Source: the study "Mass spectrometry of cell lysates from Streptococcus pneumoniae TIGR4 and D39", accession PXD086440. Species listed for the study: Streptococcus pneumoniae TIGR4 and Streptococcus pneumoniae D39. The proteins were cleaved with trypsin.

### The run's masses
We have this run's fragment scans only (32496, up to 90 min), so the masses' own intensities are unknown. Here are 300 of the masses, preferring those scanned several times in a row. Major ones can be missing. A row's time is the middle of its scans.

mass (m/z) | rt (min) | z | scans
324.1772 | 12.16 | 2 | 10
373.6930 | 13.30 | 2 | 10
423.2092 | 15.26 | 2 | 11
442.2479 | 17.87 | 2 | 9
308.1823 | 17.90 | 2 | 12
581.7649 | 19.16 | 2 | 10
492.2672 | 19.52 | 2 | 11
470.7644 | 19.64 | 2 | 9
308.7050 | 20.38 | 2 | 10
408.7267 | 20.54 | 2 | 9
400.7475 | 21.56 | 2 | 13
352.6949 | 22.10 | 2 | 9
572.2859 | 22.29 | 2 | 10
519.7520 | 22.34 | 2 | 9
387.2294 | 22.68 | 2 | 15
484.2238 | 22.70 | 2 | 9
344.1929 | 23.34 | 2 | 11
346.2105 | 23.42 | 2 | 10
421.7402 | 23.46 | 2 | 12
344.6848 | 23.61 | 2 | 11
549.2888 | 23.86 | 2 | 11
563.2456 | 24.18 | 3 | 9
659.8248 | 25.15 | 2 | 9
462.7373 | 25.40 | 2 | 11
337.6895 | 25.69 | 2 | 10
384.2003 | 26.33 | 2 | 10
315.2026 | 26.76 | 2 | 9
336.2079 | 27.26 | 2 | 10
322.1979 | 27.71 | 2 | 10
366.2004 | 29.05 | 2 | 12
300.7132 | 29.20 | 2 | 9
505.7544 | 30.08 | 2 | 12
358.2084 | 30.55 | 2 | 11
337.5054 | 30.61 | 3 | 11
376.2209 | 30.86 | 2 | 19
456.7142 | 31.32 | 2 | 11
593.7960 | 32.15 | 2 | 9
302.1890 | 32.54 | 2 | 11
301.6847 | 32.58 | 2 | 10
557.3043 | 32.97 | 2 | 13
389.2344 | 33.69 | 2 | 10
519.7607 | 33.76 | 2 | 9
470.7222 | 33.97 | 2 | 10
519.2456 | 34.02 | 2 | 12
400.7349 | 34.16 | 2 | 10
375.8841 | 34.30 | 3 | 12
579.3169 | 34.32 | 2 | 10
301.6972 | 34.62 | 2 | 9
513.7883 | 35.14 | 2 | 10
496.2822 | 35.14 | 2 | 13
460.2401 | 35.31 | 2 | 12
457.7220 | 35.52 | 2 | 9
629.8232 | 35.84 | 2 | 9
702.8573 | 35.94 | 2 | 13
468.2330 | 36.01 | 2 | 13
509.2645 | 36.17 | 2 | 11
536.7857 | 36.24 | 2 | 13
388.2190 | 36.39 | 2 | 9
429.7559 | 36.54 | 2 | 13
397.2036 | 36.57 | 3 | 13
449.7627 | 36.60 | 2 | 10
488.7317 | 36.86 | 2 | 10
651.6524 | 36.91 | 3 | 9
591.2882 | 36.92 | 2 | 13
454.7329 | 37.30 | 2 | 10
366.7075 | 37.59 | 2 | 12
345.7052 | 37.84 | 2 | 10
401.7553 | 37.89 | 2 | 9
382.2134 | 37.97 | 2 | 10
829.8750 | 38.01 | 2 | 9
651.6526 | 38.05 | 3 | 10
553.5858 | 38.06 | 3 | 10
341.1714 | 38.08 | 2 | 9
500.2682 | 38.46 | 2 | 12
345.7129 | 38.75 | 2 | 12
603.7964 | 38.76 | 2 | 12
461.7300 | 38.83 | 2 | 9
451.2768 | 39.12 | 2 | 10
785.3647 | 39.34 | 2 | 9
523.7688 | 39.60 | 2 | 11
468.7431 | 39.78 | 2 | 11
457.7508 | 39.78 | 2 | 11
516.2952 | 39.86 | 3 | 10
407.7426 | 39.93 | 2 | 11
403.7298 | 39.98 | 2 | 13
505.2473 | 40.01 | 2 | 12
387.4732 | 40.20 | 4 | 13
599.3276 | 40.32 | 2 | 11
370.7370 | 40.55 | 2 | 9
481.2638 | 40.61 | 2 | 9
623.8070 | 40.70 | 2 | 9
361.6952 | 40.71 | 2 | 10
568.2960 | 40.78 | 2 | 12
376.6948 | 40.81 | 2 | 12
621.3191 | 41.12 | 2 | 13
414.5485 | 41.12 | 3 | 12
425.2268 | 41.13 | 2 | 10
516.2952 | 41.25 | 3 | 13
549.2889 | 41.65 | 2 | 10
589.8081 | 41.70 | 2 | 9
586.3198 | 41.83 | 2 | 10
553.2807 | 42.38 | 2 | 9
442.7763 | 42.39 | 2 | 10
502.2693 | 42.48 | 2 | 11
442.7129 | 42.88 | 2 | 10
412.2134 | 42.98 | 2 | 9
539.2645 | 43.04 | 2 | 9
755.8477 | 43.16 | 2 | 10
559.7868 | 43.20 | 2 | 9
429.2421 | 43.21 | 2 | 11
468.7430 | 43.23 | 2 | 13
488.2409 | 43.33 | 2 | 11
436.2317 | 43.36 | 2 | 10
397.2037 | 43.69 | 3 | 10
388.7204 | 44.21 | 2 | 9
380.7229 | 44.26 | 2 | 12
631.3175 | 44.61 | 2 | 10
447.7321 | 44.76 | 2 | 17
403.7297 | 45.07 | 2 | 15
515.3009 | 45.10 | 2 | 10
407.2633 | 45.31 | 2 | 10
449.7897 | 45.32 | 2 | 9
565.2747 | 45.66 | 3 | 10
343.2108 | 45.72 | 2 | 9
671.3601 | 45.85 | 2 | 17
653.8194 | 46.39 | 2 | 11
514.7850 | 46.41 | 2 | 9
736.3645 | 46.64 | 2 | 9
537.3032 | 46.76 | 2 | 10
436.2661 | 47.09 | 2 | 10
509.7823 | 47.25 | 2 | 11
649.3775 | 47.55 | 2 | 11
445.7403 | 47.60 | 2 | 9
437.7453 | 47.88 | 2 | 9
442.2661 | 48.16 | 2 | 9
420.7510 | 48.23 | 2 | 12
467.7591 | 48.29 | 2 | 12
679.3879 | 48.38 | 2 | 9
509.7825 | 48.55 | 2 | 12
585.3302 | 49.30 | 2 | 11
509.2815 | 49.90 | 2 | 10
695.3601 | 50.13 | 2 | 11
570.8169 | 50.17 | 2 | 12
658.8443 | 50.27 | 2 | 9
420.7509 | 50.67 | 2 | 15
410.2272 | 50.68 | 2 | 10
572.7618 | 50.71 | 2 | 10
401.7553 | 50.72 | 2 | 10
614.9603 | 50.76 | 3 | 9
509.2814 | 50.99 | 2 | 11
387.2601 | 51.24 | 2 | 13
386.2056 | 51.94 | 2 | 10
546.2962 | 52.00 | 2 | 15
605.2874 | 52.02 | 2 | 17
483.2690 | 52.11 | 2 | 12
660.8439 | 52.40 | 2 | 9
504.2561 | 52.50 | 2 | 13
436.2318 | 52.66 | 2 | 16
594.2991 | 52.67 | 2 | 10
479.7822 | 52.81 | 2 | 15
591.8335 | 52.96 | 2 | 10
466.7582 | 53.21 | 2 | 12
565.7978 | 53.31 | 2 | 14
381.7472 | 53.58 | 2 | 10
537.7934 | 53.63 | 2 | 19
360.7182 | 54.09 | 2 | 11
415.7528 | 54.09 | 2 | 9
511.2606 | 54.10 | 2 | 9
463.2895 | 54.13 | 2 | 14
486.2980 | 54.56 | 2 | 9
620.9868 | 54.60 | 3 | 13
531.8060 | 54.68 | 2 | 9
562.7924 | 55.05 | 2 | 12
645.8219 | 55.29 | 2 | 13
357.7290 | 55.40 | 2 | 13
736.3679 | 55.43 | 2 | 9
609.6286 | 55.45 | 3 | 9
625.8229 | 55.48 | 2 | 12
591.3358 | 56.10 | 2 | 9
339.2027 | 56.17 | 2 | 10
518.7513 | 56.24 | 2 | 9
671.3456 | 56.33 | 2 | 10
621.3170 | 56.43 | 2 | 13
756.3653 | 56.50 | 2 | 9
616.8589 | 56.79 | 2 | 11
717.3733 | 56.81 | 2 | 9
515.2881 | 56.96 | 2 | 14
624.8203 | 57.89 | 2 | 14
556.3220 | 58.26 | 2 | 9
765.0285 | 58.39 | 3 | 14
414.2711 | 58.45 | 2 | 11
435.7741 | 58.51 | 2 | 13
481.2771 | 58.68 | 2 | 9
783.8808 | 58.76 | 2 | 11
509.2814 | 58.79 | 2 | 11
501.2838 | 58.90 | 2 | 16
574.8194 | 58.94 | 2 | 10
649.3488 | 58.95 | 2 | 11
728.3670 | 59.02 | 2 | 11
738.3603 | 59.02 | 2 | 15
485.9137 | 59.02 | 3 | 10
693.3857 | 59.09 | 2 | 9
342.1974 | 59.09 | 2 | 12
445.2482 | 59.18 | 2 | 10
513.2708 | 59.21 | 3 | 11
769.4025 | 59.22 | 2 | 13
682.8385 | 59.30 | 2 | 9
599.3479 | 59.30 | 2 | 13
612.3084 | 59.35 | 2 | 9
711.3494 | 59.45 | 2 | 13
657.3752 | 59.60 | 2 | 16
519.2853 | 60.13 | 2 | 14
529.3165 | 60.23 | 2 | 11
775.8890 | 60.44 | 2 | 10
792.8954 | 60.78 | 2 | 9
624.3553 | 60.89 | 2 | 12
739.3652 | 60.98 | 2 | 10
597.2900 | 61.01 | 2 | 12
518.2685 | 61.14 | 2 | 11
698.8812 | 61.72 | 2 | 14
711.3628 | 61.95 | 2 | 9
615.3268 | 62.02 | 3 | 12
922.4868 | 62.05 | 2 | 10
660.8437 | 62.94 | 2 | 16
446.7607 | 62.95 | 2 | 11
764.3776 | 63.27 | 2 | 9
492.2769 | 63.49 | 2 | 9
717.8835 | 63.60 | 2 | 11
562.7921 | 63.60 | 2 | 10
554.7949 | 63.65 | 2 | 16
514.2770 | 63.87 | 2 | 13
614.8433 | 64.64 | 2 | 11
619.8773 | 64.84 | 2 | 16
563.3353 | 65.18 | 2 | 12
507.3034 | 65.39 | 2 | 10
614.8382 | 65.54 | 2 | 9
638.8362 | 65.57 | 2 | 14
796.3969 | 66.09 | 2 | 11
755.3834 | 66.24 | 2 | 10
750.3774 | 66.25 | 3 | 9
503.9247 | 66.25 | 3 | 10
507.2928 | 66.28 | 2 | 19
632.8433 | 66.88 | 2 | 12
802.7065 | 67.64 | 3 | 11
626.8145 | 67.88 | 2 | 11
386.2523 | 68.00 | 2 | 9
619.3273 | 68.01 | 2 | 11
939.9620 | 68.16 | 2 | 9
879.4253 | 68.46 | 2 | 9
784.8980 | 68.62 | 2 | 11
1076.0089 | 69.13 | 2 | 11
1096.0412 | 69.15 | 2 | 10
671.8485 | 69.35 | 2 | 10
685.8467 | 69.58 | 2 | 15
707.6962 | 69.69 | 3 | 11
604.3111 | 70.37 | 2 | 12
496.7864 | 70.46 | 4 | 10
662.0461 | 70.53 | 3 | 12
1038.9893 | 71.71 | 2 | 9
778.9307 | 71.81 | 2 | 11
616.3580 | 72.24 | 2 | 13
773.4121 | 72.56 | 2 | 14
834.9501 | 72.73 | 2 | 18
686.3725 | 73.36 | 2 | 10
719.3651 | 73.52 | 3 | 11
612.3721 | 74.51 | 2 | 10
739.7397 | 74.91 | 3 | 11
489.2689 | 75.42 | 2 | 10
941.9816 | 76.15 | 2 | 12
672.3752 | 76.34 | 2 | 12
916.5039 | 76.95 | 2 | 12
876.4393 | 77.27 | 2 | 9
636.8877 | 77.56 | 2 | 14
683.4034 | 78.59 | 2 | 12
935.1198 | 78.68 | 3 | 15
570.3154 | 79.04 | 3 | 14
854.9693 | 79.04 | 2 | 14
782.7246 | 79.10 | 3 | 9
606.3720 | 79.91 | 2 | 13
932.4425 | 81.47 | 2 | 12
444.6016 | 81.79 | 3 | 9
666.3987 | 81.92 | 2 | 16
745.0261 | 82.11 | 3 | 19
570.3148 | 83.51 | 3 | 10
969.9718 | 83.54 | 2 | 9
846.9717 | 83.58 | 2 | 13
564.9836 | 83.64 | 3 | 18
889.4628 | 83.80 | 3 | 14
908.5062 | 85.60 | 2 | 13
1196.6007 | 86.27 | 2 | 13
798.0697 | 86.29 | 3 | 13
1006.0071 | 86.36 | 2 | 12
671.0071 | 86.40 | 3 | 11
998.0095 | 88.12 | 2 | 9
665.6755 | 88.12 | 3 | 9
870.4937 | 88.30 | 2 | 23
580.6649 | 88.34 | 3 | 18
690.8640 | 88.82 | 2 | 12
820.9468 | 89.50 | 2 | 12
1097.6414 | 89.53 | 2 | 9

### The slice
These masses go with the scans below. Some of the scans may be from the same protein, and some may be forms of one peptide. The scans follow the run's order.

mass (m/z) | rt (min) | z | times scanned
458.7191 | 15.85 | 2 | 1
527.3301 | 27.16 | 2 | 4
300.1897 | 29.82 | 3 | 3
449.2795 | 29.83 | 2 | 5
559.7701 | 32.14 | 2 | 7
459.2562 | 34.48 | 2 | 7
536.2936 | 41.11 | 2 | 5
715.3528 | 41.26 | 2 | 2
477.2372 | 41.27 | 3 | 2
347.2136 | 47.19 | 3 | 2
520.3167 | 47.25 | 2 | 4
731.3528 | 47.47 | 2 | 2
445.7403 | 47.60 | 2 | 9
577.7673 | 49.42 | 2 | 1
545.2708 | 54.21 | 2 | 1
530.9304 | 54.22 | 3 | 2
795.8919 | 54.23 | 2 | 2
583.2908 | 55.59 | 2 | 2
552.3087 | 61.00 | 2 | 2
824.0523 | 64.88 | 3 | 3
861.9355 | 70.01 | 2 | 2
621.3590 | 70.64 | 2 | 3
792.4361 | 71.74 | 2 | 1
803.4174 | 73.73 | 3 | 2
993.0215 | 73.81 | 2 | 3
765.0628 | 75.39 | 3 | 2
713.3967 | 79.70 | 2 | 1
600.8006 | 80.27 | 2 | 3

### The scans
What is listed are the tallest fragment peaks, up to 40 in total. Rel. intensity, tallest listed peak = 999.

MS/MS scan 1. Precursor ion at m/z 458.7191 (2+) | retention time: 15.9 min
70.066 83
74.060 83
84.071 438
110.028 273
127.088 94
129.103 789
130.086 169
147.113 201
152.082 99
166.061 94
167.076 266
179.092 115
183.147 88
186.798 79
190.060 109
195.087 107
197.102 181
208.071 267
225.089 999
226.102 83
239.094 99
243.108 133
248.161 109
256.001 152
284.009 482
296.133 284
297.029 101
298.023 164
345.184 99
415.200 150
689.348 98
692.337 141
Fragment matches: 147.113: y1, 248.161: y2, 692.337: y6, 415.200: y7^2, 296.133: b3, 129.103: y1-18, 130.086: y1-17, 197.102: a2, 74.060: T immonium
Match: SHAMNQTK
Reliability: 0.98
Protein: Large ribosomal subunit protein bL28 (rpmB, Q04M37)

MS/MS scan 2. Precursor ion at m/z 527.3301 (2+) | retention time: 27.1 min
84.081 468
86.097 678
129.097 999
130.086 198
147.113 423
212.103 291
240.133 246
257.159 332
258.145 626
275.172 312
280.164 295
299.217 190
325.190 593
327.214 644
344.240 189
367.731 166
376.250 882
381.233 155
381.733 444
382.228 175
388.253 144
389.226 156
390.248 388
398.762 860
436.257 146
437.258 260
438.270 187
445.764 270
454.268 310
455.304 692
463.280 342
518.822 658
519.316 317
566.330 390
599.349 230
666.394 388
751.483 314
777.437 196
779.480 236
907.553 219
Fragment matches: 147.113: y1, 275.172: y2, 388.253: y3, 599.349: y5, 327.214: b3, 455.304: b4, 666.394: b6, 779.480: b7, 390.248: b7^2, 907.553: b8, 130.086: y1-17, 257.159: y2-18, 258.145: y2-17, 325.190: b6-17^2, 381.733: b7-17^2, 445.764: b8-17^2, 299.217: a3, 518.822: prec-17^2, 212.103: internal PN, 84.081: K-17 immonium, 86.097: L/I immonium
Match: RAVKPNLQK
Reliability: 0.99
Protein: Large ribosomal subunit protein bL28 (rpmB, Q04M37)

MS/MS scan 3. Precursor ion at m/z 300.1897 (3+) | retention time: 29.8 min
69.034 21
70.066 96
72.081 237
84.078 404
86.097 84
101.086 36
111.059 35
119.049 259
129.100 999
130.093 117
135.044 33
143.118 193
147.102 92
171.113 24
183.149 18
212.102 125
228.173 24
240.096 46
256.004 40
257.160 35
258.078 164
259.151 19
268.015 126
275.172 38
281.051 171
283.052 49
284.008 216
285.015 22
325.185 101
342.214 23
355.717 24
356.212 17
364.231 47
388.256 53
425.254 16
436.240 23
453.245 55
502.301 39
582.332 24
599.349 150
Fragment matches: 275.172: y2, 388.256: y3, 502.301: y4, 599.349: y5, 364.231: y6^2, 171.113: b2, 257.160: y2-18, 582.332: y5-17, 355.717: y6-17^2, 143.118: a2, 325.185: internal PNL, 453.245: internal PNLQ, 70.066: P immonium, 72.081: V immonium, 86.097: L/I immonium
Match: AVKPNLQK isolated at M+1
Reliability: 0.90
Protein: Large ribosomal subunit protein bL28 (rpmB, Q04M37)

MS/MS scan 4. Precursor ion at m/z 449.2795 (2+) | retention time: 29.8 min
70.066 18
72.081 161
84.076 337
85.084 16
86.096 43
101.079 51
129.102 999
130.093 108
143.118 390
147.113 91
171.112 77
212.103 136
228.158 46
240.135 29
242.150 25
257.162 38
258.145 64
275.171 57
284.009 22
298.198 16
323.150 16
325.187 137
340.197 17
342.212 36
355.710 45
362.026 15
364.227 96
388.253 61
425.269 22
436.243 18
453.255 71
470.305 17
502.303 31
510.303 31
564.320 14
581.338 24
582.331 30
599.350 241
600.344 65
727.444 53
Compared with scan 2, the neutral mass is about 156.10 Da lighter. Recurring here: scan 2's y1, y2, y3 and y5. Moved by the same mass: scan 2's b3 to 171.112 (b2 here), b6 to 510.303 (b5 here).
Fragment matches: 147.113: y1, 275.171: y2, 388.253: y3, 502.303: y4, 599.350: y5, 727.444: y6, 364.227: y6^2, 171.112: b2, 510.303: b5, 129.102: y1-18, 257.162: y2-18, 258.145: y2-17, 355.710: y6-17^2, 143.118: a2, 325.187: internal PNL, 340.197: internal KPN, 70.066: P immonium, 72.081: V immonium, 86.096: L/I immonium
Match: AVKPNLQK
Reliability: 0.99
Protein: Large ribosomal subunit protein bL28 (rpmB, Q04M37)

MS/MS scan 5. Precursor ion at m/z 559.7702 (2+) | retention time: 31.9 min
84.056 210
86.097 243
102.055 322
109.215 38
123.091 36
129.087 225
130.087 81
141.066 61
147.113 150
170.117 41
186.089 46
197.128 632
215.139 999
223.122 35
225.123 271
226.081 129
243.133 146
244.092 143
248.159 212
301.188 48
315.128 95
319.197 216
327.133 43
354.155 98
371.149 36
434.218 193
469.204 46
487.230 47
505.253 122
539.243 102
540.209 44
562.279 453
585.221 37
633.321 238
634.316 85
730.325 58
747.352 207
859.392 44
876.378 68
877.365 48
Fragment matches: 147.113: y1, 248.159: y2, 319.197: y3, 434.218: y4, 505.253: y5, 562.279: y6, 633.321: y7, 747.352: y8, 243.133: b2, 130.087: y1-17, 301.188: y3-18, 730.325: y8-17, 859.392: y9-17, 225.123: b2-18, 539.243: b5-18, 102.055: a1, 215.139: a2, 226.081: internal EN-18, 244.092: internal EN, 315.128: internal ENA, 86.097: L/I immonium
Match: ELENAGADATK
Reliability: 0.99
Protein: GMP reductase (guaC, Q04K71)

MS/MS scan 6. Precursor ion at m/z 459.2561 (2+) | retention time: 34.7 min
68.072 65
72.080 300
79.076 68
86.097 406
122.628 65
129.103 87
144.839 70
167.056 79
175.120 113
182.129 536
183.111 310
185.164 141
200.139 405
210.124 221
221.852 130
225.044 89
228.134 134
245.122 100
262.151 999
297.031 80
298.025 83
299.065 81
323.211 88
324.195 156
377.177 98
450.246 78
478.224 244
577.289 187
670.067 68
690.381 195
Fragment matches: 175.120: y1, 262.151: y2, 377.177: y3, 478.224: y4, 577.289: y5, 690.381: y6, 228.134: b2, 245.122: y2-17, 210.124: b2-18, 323.211: b3-18, 324.195: b3-17, 200.139: a2, 450.246: prec-18^2, 72.080: V immonium, 86.097: L/I immonium
Match: QVLVTDSR
Reliability: 0.99
Protein: Peptidase M24 family protein (SPD_0177, A0A0H2ZP73)

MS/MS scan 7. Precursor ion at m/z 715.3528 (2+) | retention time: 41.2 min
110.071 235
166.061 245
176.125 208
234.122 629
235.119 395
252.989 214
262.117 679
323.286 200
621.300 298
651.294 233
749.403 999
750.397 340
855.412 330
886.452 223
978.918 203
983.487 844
Fragment matches: 749.403: y6, 886.452: y7, 983.487: y8, 262.117: b2, 234.122: a2, 235.119: internal PH, 110.071: H immonium
Match: NFGQPHPEGYRK
Reliability: 0.90
Protein: Acetyl-coenzyme A carboxylase carboxyl transferase subunit alpha (accA, Q04M48)

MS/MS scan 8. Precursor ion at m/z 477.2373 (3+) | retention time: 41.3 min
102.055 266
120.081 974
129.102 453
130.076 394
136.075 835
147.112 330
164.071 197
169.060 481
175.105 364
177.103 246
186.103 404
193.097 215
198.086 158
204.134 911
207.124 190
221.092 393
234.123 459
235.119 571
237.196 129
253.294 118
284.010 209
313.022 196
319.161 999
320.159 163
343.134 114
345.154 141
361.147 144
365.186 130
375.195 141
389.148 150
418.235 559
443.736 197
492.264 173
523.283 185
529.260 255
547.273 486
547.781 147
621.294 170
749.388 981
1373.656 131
Fragment matches: 147.112: y1, 749.388: y6, 375.195: y6^2, 443.736: y7^2, 492.264: y8^2, 129.102: y1-18, 547.273: y9-18^2, 547.781: y9-17^2, 234.123: a2, 102.055: E immonium, 120.081: F immonium, 136.075: Y immonium
Match: NFGQPHPEGYRK
Reliability: 0.90
Protein: Acetyl-coenzyme A carboxylase carboxyl transferase subunit alpha (accA, Q04M48)

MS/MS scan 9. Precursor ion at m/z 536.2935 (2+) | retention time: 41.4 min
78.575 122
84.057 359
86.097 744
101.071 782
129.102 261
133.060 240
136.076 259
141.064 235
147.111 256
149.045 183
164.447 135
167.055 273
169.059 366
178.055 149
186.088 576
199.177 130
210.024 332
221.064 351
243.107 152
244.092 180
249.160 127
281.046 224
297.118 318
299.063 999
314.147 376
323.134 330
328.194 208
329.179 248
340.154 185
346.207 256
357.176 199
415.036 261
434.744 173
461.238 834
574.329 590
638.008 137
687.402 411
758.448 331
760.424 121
Fragment matches: 147.111: y1, 346.207: y3, 461.238: y4, 574.329: y5, 687.402: y6, 758.448: y7, 186.088: b2, 314.147: b3, 129.102: y1-18, 329.179: y3-17, 434.744: y8-18^2, 169.059: b2-17, 297.118: b3-17, 243.107: internal NQ, 244.092: internal DQ, 357.176: internal IDQ, 86.097: L/I immonium, 101.071: Q immonium
Match: ANQALIDQAK
Reliability: 0.99
Protein: Peptidase M24 family protein (SPD_0177, A0A0H2ZP73)

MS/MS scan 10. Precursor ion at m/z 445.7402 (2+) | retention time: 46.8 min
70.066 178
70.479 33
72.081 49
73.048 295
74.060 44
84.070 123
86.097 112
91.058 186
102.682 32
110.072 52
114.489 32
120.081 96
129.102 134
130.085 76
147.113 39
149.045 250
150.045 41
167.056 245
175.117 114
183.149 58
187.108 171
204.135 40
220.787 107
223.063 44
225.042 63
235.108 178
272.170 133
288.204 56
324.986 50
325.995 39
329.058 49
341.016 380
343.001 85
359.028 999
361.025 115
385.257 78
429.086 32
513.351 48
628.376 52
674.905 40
Fragment matches: 175.117: y1, 272.170: y2, 385.257: y3, 513.351: y4, 628.376: y5, 235.108: a2, 70.066: P immonium, 86.097: L/I immonium, 120.081: F immonium
Match: DFDKIPR
Reliability: 0.85
Protein: Peptidase M24 family protein (SPD_0177, A0A0H2ZP73)

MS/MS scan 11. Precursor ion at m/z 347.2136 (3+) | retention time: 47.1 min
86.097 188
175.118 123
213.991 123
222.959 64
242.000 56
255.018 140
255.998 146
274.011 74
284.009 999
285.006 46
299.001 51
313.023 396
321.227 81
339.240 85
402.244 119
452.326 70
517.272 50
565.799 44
Fragment matches: 175.118: y1, 402.244: y4, 517.272: y5, 339.240: b3, 452.326: b4, 321.227: b3-18, 86.097: L/I immonium
Match: KPIIADGGIR
Reliability: 0.99
Protein: GMP reductase (guaC, Q04K71)

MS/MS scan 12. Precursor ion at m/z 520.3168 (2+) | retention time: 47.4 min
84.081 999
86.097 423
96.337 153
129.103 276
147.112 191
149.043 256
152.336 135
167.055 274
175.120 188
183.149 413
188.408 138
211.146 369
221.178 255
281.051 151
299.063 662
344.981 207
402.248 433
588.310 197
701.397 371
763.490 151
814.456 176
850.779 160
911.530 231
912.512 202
Fragment matches: 175.120: y1, 402.248: y4, 588.310: y6, 701.397: y7, 911.530: y9, 84.081: K-17 immonium, 86.097: L/I immonium
Match: KPIIADGGIR
Reliability: 0.99
Protein: GMP reductase (guaC, Q04K71)

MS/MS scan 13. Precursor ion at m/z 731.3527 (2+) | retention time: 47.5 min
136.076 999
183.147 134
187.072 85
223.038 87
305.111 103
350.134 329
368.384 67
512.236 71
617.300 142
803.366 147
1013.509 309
Fragment matches: 617.300: y6, 803.366: y8, 1013.509: y10, 187.072: b2, 350.134: b3, 136.076: Y immonium
Match: DAYVPIADGGNNQK
Reliability: 0.90
Protein: Cps2A (cps2A, Q9ZII9)

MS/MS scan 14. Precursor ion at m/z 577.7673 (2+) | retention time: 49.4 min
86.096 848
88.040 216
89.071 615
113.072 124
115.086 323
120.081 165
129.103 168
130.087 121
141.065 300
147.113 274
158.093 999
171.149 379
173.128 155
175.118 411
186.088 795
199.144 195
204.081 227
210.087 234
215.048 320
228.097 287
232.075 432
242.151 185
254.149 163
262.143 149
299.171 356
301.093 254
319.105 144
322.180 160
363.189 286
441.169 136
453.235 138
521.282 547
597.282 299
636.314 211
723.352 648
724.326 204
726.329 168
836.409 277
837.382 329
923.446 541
Fragment matches: 175.118: y1, 521.282: y4, 636.314: y5, 723.352: y6, 836.409: y7, 923.446: y8, 232.075: b2, 319.105: b3, 158.093: y1-17, 453.235: y8-18^2, 301.093: b3-18, 204.081: a2, 86.096: L/I immonium, 88.040: D immonium, 120.081: F immonium
Match: AC[+57.0215]SISDQAFR
Reliability: 0.99
Protein: Peptidase M24 family protein (SPD_0177, A0A0H2ZP73)
Probable co-eluting peptide: NAIQESFTDK [z=2] - 147.113: y1, 186.088: b2, 299.171: b3, 363.189: y3, 597.282: y5, 726.329: y6

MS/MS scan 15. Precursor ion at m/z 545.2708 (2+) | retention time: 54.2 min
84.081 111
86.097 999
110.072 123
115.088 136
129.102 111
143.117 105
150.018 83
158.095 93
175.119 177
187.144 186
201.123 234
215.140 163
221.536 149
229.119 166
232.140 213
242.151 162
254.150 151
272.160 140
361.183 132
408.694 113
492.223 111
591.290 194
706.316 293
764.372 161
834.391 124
Fragment matches: 175.119: y1, 232.140: y2, 361.183: y3, 492.223: y4, 591.290: y5, 706.316: y6, 115.088: a2, 242.151: internal IQ, 86.097: L/I immonium
Match: AAIQDVMEGR
Reliability: 0.99
Protein: Cps2A (cps2A, Q9ZII9)

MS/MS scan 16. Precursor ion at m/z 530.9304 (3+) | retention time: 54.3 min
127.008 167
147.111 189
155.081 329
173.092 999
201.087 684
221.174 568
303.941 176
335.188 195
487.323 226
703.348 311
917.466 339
Fragment matches: 147.111: y1, 703.348: y6, 917.466: y8, 201.087: b2, 173.092: a2
Match: AEADTSVTLGNHTFK
Reliability: 0.90
Protein: GMP reductase (guaC, Q04K71)

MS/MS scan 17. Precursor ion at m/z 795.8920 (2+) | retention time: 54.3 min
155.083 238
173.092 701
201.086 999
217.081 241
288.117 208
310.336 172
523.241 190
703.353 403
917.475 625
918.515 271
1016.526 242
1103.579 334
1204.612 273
The same neutral mass as scan 16, in a different charge state and at about the same time. Recurring here: that scan's b2, y6 and y8.
Fragment matches: 703.353: y6, 917.475: y8, 1103.579: y10, 1204.612: y11, 201.086: b2, 173.092: a2, 217.081: internal DT, 288.117: internal ADT
Match: AEADTSVTLGNHTFK
Reliability: 0.90
Protein: GMP reductase (guaC, Q04K71)

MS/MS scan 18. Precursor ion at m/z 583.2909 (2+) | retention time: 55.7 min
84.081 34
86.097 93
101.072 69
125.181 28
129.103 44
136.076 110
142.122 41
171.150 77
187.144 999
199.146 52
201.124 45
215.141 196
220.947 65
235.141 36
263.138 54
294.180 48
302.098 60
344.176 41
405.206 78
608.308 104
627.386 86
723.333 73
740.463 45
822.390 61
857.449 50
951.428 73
Fragment matches: 294.180: y2, 608.308: y5, 723.333: y6, 822.390: y7, 951.428: y8, 215.141: b2, 344.176: b3, 129.103: y1-18, 405.206: y3-17, 187.144: a2, 302.098: internal DGE, 84.081: K-17 immonium, 86.097: L/I immonium, 101.072: Q immonium
Match: TIEVDGEQFK
Reliability: 0.99
Protein: GMP reductase (guaC, Q04K71)

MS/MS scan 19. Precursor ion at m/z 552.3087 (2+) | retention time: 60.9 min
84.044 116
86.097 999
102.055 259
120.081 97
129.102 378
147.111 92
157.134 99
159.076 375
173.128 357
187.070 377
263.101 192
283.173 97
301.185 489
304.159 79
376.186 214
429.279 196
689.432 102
Fragment matches: 147.111: y1, 301.185: y3, 429.279: y4, 689.432: y6, 187.070: b2, 129.102: y1-18, 283.173: y3-18, 159.076: a2, 263.101: internal DF, 376.186: internal LDF, 86.097: L/I immonium, 120.081: F immonium
Match: DALDFIKPGK
Reliability: 0.99
Protein: Peptidase M24 family protein (SPD_0177, A0A0H2ZP73)

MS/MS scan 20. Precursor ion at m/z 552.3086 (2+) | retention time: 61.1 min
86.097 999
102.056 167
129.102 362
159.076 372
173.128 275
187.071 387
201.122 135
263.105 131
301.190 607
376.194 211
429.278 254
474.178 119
Same precursor as scan 19 and at about the same time. The peaks in common include that scan's b2, y3 and y4.
Fragment matches: 301.190: y3, 429.278: y4, 187.071: b2, 129.102: y1-18, 159.076: a2, 86.097: L/I immonium
Match: DALDFIKPGK
Reliability: 0.90
Protein: Peptidase M24 family protein (SPD_0177, A0A0H2ZP73)

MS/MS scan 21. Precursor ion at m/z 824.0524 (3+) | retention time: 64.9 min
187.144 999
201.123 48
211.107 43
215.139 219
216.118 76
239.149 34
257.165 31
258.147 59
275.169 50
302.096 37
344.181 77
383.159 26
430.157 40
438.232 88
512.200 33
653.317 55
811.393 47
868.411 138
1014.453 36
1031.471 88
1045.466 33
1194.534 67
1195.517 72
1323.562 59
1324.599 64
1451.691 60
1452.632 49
Fragment matches: 275.169: y2, 438.232: y3, 653.317: y5, 811.393: y7, 868.411: y8, 1031.471: y9, 1194.534: y10, 1323.562: y11, 1451.691: y12, 1014.453: y17^2, 215.139: b2, 344.181: b3, 258.147: y2-17, 211.107: y3-17^2, 187.144: a2, 302.096: internal DGE, 430.157: internal DGEQ
Match: TIEVDGEQFKEYYGSASQYQK
Reliability: 0.99
Protein: GMP reductase (guaC, Q04K71)

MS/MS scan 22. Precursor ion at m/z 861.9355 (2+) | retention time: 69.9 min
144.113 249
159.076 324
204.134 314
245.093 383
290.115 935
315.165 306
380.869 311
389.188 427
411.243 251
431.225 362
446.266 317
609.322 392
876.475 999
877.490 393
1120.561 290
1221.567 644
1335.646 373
Fragment matches: 204.134: y2, 446.266: y4, 609.322: y5, 876.475: y8, 1120.561: y10, 159.076: b2, 290.115: b3, 389.188: b4, 315.165: y3-18, 431.225: internal PGIY
Match: TGMVLTDEPGIYIEGK
Reliability: 0.99
Protein: Peptidase M24 family protein (SPD_0177, A0A0H2ZP73)

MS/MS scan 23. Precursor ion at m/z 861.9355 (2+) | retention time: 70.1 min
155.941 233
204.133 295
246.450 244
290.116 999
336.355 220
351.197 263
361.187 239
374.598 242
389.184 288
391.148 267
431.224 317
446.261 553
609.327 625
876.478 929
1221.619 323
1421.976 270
Same precursor as scan 22 and at about the same time. Recurring here: scan 22's b3, b4, y2, y4, y5 and y8.
Fragment matches: 204.133: y2, 446.261: y4, 609.327: y5, 876.478: y8, 290.116: b3, 389.184: b4, 361.187: a4, 431.224: internal PGIY
Match: TGMVLTDEPGIYIEGK
Reliability: 0.90
Protein: Peptidase M24 family protein (SPD_0177, A0A0H2ZP73)

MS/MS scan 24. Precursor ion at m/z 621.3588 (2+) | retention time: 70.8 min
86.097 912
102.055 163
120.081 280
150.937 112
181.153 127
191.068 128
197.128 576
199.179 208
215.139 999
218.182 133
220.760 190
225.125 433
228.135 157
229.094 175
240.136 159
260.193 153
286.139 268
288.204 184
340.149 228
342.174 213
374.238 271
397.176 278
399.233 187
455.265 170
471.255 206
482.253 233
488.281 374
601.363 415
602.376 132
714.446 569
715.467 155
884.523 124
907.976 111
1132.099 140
Fragment matches: 260.193: y2, 374.238: y3, 488.281: y4, 601.363: y5, 714.446: y6, 471.255: y4-17, 225.125: b2-18, 340.149: b3-18, 102.055: a1, 215.139: a2, 228.135: internal IN, 286.139: internal LDG, 342.174: internal INN, 86.097: L/I immonium
Match: ELDGIIINNLK
Reliability: 0.99
Protein: Peptidase M24 family protein (SPD_0177, A0A0H2ZP73)

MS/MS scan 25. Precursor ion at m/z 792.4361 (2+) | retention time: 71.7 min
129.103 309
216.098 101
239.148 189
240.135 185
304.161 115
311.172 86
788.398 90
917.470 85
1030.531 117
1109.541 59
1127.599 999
Fragment matches: 304.161: y2, 917.470: y7, 1030.531: y8, 1127.599: y9, 311.172: b3-18, 216.098: internal SQ
Match: LSQKPLEELLEER
Reliability: 0.90
Protein: Acetyl-coenzyme A carboxylase carboxyl transferase subunit alpha (accA, Q04M48)

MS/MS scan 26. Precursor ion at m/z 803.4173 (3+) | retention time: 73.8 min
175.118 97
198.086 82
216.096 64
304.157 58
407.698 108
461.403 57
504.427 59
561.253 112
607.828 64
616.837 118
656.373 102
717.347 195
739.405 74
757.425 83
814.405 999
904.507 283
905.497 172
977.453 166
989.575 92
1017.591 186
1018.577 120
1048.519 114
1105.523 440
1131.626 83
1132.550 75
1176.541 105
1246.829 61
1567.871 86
Fragment matches: 175.118: y1, 304.157: y2, 561.253: y5, 717.347: y7, 814.405: y8, 407.698: y8^2, 977.453: y9, 1048.519: y10, 1105.523: y11, 1176.541: y12, 656.373: b6, 757.425: b7, 904.507: b8, 1017.591: b9, 1131.626: b10, 616.837: b11^2, 739.405: b7-18, 607.828: b11-18^2, 198.086: internal NT-18, 216.096: internal NT
Match: FGRPVVTFINTAGAYPGVGAEER
Reliability: 0.99
Protein: Acetyl-coenzyme A carboxylase carboxyl transferase subunit alpha (accA, Q04M48)

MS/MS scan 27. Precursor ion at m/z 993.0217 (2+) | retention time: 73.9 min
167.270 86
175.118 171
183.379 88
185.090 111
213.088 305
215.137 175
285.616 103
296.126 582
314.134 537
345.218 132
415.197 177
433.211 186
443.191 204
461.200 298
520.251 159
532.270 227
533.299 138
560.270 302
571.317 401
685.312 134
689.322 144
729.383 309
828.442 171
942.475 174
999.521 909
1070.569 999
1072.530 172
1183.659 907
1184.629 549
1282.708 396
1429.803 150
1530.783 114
Fragment matches: 175.118: y1, 345.218: y3, 571.317: y5, 729.383: y7, 828.442: y8, 999.521: y10, 1070.569: y11, 1183.659: y12, 1282.708: y13, 1429.803: y14, 685.312: b6-18, 215.137: a2, 185.090: internal PD-28, 213.088: internal PD, 314.134: internal PDT, 461.200: internal PDTF, 560.270: internal PDTFV
Match: ELPDTFVIAGNVGTPEAVR
Reliability: 0.99
Protein: GMP reductase (guaC, Q04K71)

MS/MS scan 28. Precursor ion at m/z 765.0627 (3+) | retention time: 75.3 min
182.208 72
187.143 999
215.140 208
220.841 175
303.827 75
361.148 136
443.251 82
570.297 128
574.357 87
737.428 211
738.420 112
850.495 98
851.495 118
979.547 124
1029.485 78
Fragment matches: 574.357: y5, 737.428: y6, 979.547: y8, 215.140: b2, 187.143: a2
Match: TIYLGHVSDEQAEIYNTVLK
Reliability: 0.90
Protein: Peptidase M24 family protein (SPD_0177, A0A0H2ZP73)

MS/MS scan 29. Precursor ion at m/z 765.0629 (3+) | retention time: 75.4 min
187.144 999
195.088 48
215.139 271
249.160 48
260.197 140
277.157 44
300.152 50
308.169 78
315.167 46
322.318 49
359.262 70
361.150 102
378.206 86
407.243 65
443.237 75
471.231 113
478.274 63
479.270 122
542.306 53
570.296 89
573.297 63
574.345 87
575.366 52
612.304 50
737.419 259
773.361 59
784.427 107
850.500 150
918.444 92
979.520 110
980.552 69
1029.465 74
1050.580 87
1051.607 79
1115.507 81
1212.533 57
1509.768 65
The same precursor as scan 28 and at about the same time. Shared peaks include that scan's b2, y5 and y6.
Fragment matches: 260.197: y2, 359.262: y3, 574.345: y5, 737.419: y6, 850.500: y7, 1050.580: y9, 1509.768: y13, 215.139: b2, 378.206: b3, 784.427: b7, 187.144: a2, 195.088: internal GH, 308.169: internal LGH, 315.167: internal NTV, 407.243: internal LGHV, 471.231: internal YLGH
Match: TIYLGHVSDEQAEIYNTVLK
Reliability: 0.90
Protein: Peptidase M24 family protein (SPD_0177, A0A0H2ZP73)

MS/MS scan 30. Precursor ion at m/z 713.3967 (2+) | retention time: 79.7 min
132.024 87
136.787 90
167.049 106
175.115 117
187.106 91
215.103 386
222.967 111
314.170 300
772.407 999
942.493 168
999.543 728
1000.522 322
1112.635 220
Fragment matches: 772.407: y7, 999.543: y10, 1112.635: y11, 215.103: b2, 314.170: b3, 187.106: a2
Match: VDVLGGLPGVWSAR
Reliability: 0.90
Protein: dITP/XTP pyrophosphatase (SPD_1660, A0A0H2ZMR5)

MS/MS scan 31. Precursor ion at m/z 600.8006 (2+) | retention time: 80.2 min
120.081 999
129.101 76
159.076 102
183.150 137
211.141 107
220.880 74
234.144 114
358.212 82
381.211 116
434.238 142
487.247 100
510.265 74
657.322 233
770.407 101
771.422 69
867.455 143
Fragment matches: 234.144: y2, 381.211: y3, 510.265: y4, 657.322: y5, 770.407: y6, 867.455: y7, 434.238: y7^2, 129.101: y1-18, 159.076: a2, 358.212: internal FPL, 120.081: F immonium
Match: ADFPLFEFSK
Reliability: 0.99
Protein: dITP/XTP pyrophosphatase (SPD_1660, A0A0H2ZMR5)

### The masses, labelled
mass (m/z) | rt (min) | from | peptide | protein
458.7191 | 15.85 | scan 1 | SHAMNQTK | rpmB
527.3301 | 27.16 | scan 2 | RAVKPNLQK | rpmB
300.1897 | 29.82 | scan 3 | AVKPNLQK isolated at M+1 | rpmB
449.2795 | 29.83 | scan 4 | AVKPNLQK | rpmB
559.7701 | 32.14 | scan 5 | ELENAGADATK | guaC
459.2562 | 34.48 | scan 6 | QVLVTDSR | Peptidase M24 family protein (A0A0H2ZP73)
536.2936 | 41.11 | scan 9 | ANQALIDQAK | Peptidase M24 family protein (A0A0H2ZP73)
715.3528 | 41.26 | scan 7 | NFGQPHPEGYRK | accA
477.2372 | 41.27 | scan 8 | NFGQPHPEGYRK | accA
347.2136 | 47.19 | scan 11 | KPIIADGGIR | guaC
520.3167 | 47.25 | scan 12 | KPIIADGGIR | guaC
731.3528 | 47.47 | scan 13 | DAYVPIADGGNNQK | cps2A
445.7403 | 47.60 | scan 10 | DFDKIPR | Peptidase M24 family protein (A0A0H2ZP73)
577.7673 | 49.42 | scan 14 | AC[+57.0215]SISDQAFR | Peptidase M24 family protein (A0A0H2ZP73)
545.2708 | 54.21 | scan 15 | AAIQDVMEGR | cps2A
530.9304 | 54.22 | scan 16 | AEADTSVTLGNHTFK | guaC
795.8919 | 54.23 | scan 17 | AEADTSVTLGNHTFK | guaC
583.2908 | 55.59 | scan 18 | TIEVDGEQFK | guaC
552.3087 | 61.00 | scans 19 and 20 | DALDFIKPGK | Peptidase M24 family protein (A0A0H2ZP73)
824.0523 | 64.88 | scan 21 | TIEVDGEQFKEYYGSASQYQK | guaC
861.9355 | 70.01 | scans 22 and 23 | TGMVLTDEPGIYIEGK | Peptidase M24 family protein (A0A0H2ZP73)
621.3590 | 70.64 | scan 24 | ELDGIIINNLK | Peptidase M24 family protein (A0A0H2ZP73)
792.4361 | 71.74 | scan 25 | LSQKPLEELLEER | accA
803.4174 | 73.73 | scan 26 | FGRPVVTFINTAGAYPGVGAEER | accA
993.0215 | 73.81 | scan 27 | ELPDTFVIAGNVGTPEAVR | guaC
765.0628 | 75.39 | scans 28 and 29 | TIYLGHVSDEQAEIYNTVLK | Peptidase M24 family protein (A0A0H2ZP73)
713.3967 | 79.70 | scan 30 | VDVLGGLPGVWSAR | dITP/XTP pyrophosphatase (A0A0H2ZMR5)
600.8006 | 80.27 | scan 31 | ADFPLFEFSK | dITP/XTP pyrophosphatase (A0A0H2ZMR5)

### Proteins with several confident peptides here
- Scans 1, 2, 3 and 4: 3 peptides of Large ribosomal subunit protein bL28 (rpmB, Q04M37). These scans cover residues 19-35 of its 62 residues.
- Scans 5, 11, 12, 16, 17, 18, 21 and 27: 6 peptides of GMP reductase (guaC, Q04K71). These scans cover residues 26-40, 138-167, 203-212 and 244-264 of its 328 residues.
- Scans 6, 9, 10, 14, 19, 20, 22, 23, 24, 28 and 29: 8 peptides of Peptidase M24 family protein (SPD_0177, A0A0H2ZP73). These scans cover residues 16-26, 48-55, 139-158, 227-256, 263-269 and 309-324 of its 353 residues.
- Scans 7, 8, 25 and 26: 3 peptides of Acetyl-coenzyme A carboxylase carboxyl transferase subunit alpha (accA, Q04M48). These scans cover residues 74-85, 96-118 and 236-248 of its 255 residues.
- Scans 13 and 15: 2 peptides of Cps2A (cps2A, Q9ZII9). These scans cover residues 268-281 and 472-481 of its 481 residues.
- Scans 30 and 31: 2 peptides of dITP/XTP pyrophosphatase (SPD_1660, A0A0H2ZMR5). These scans cover residues 33-42 and 195-208 of its 323 residues.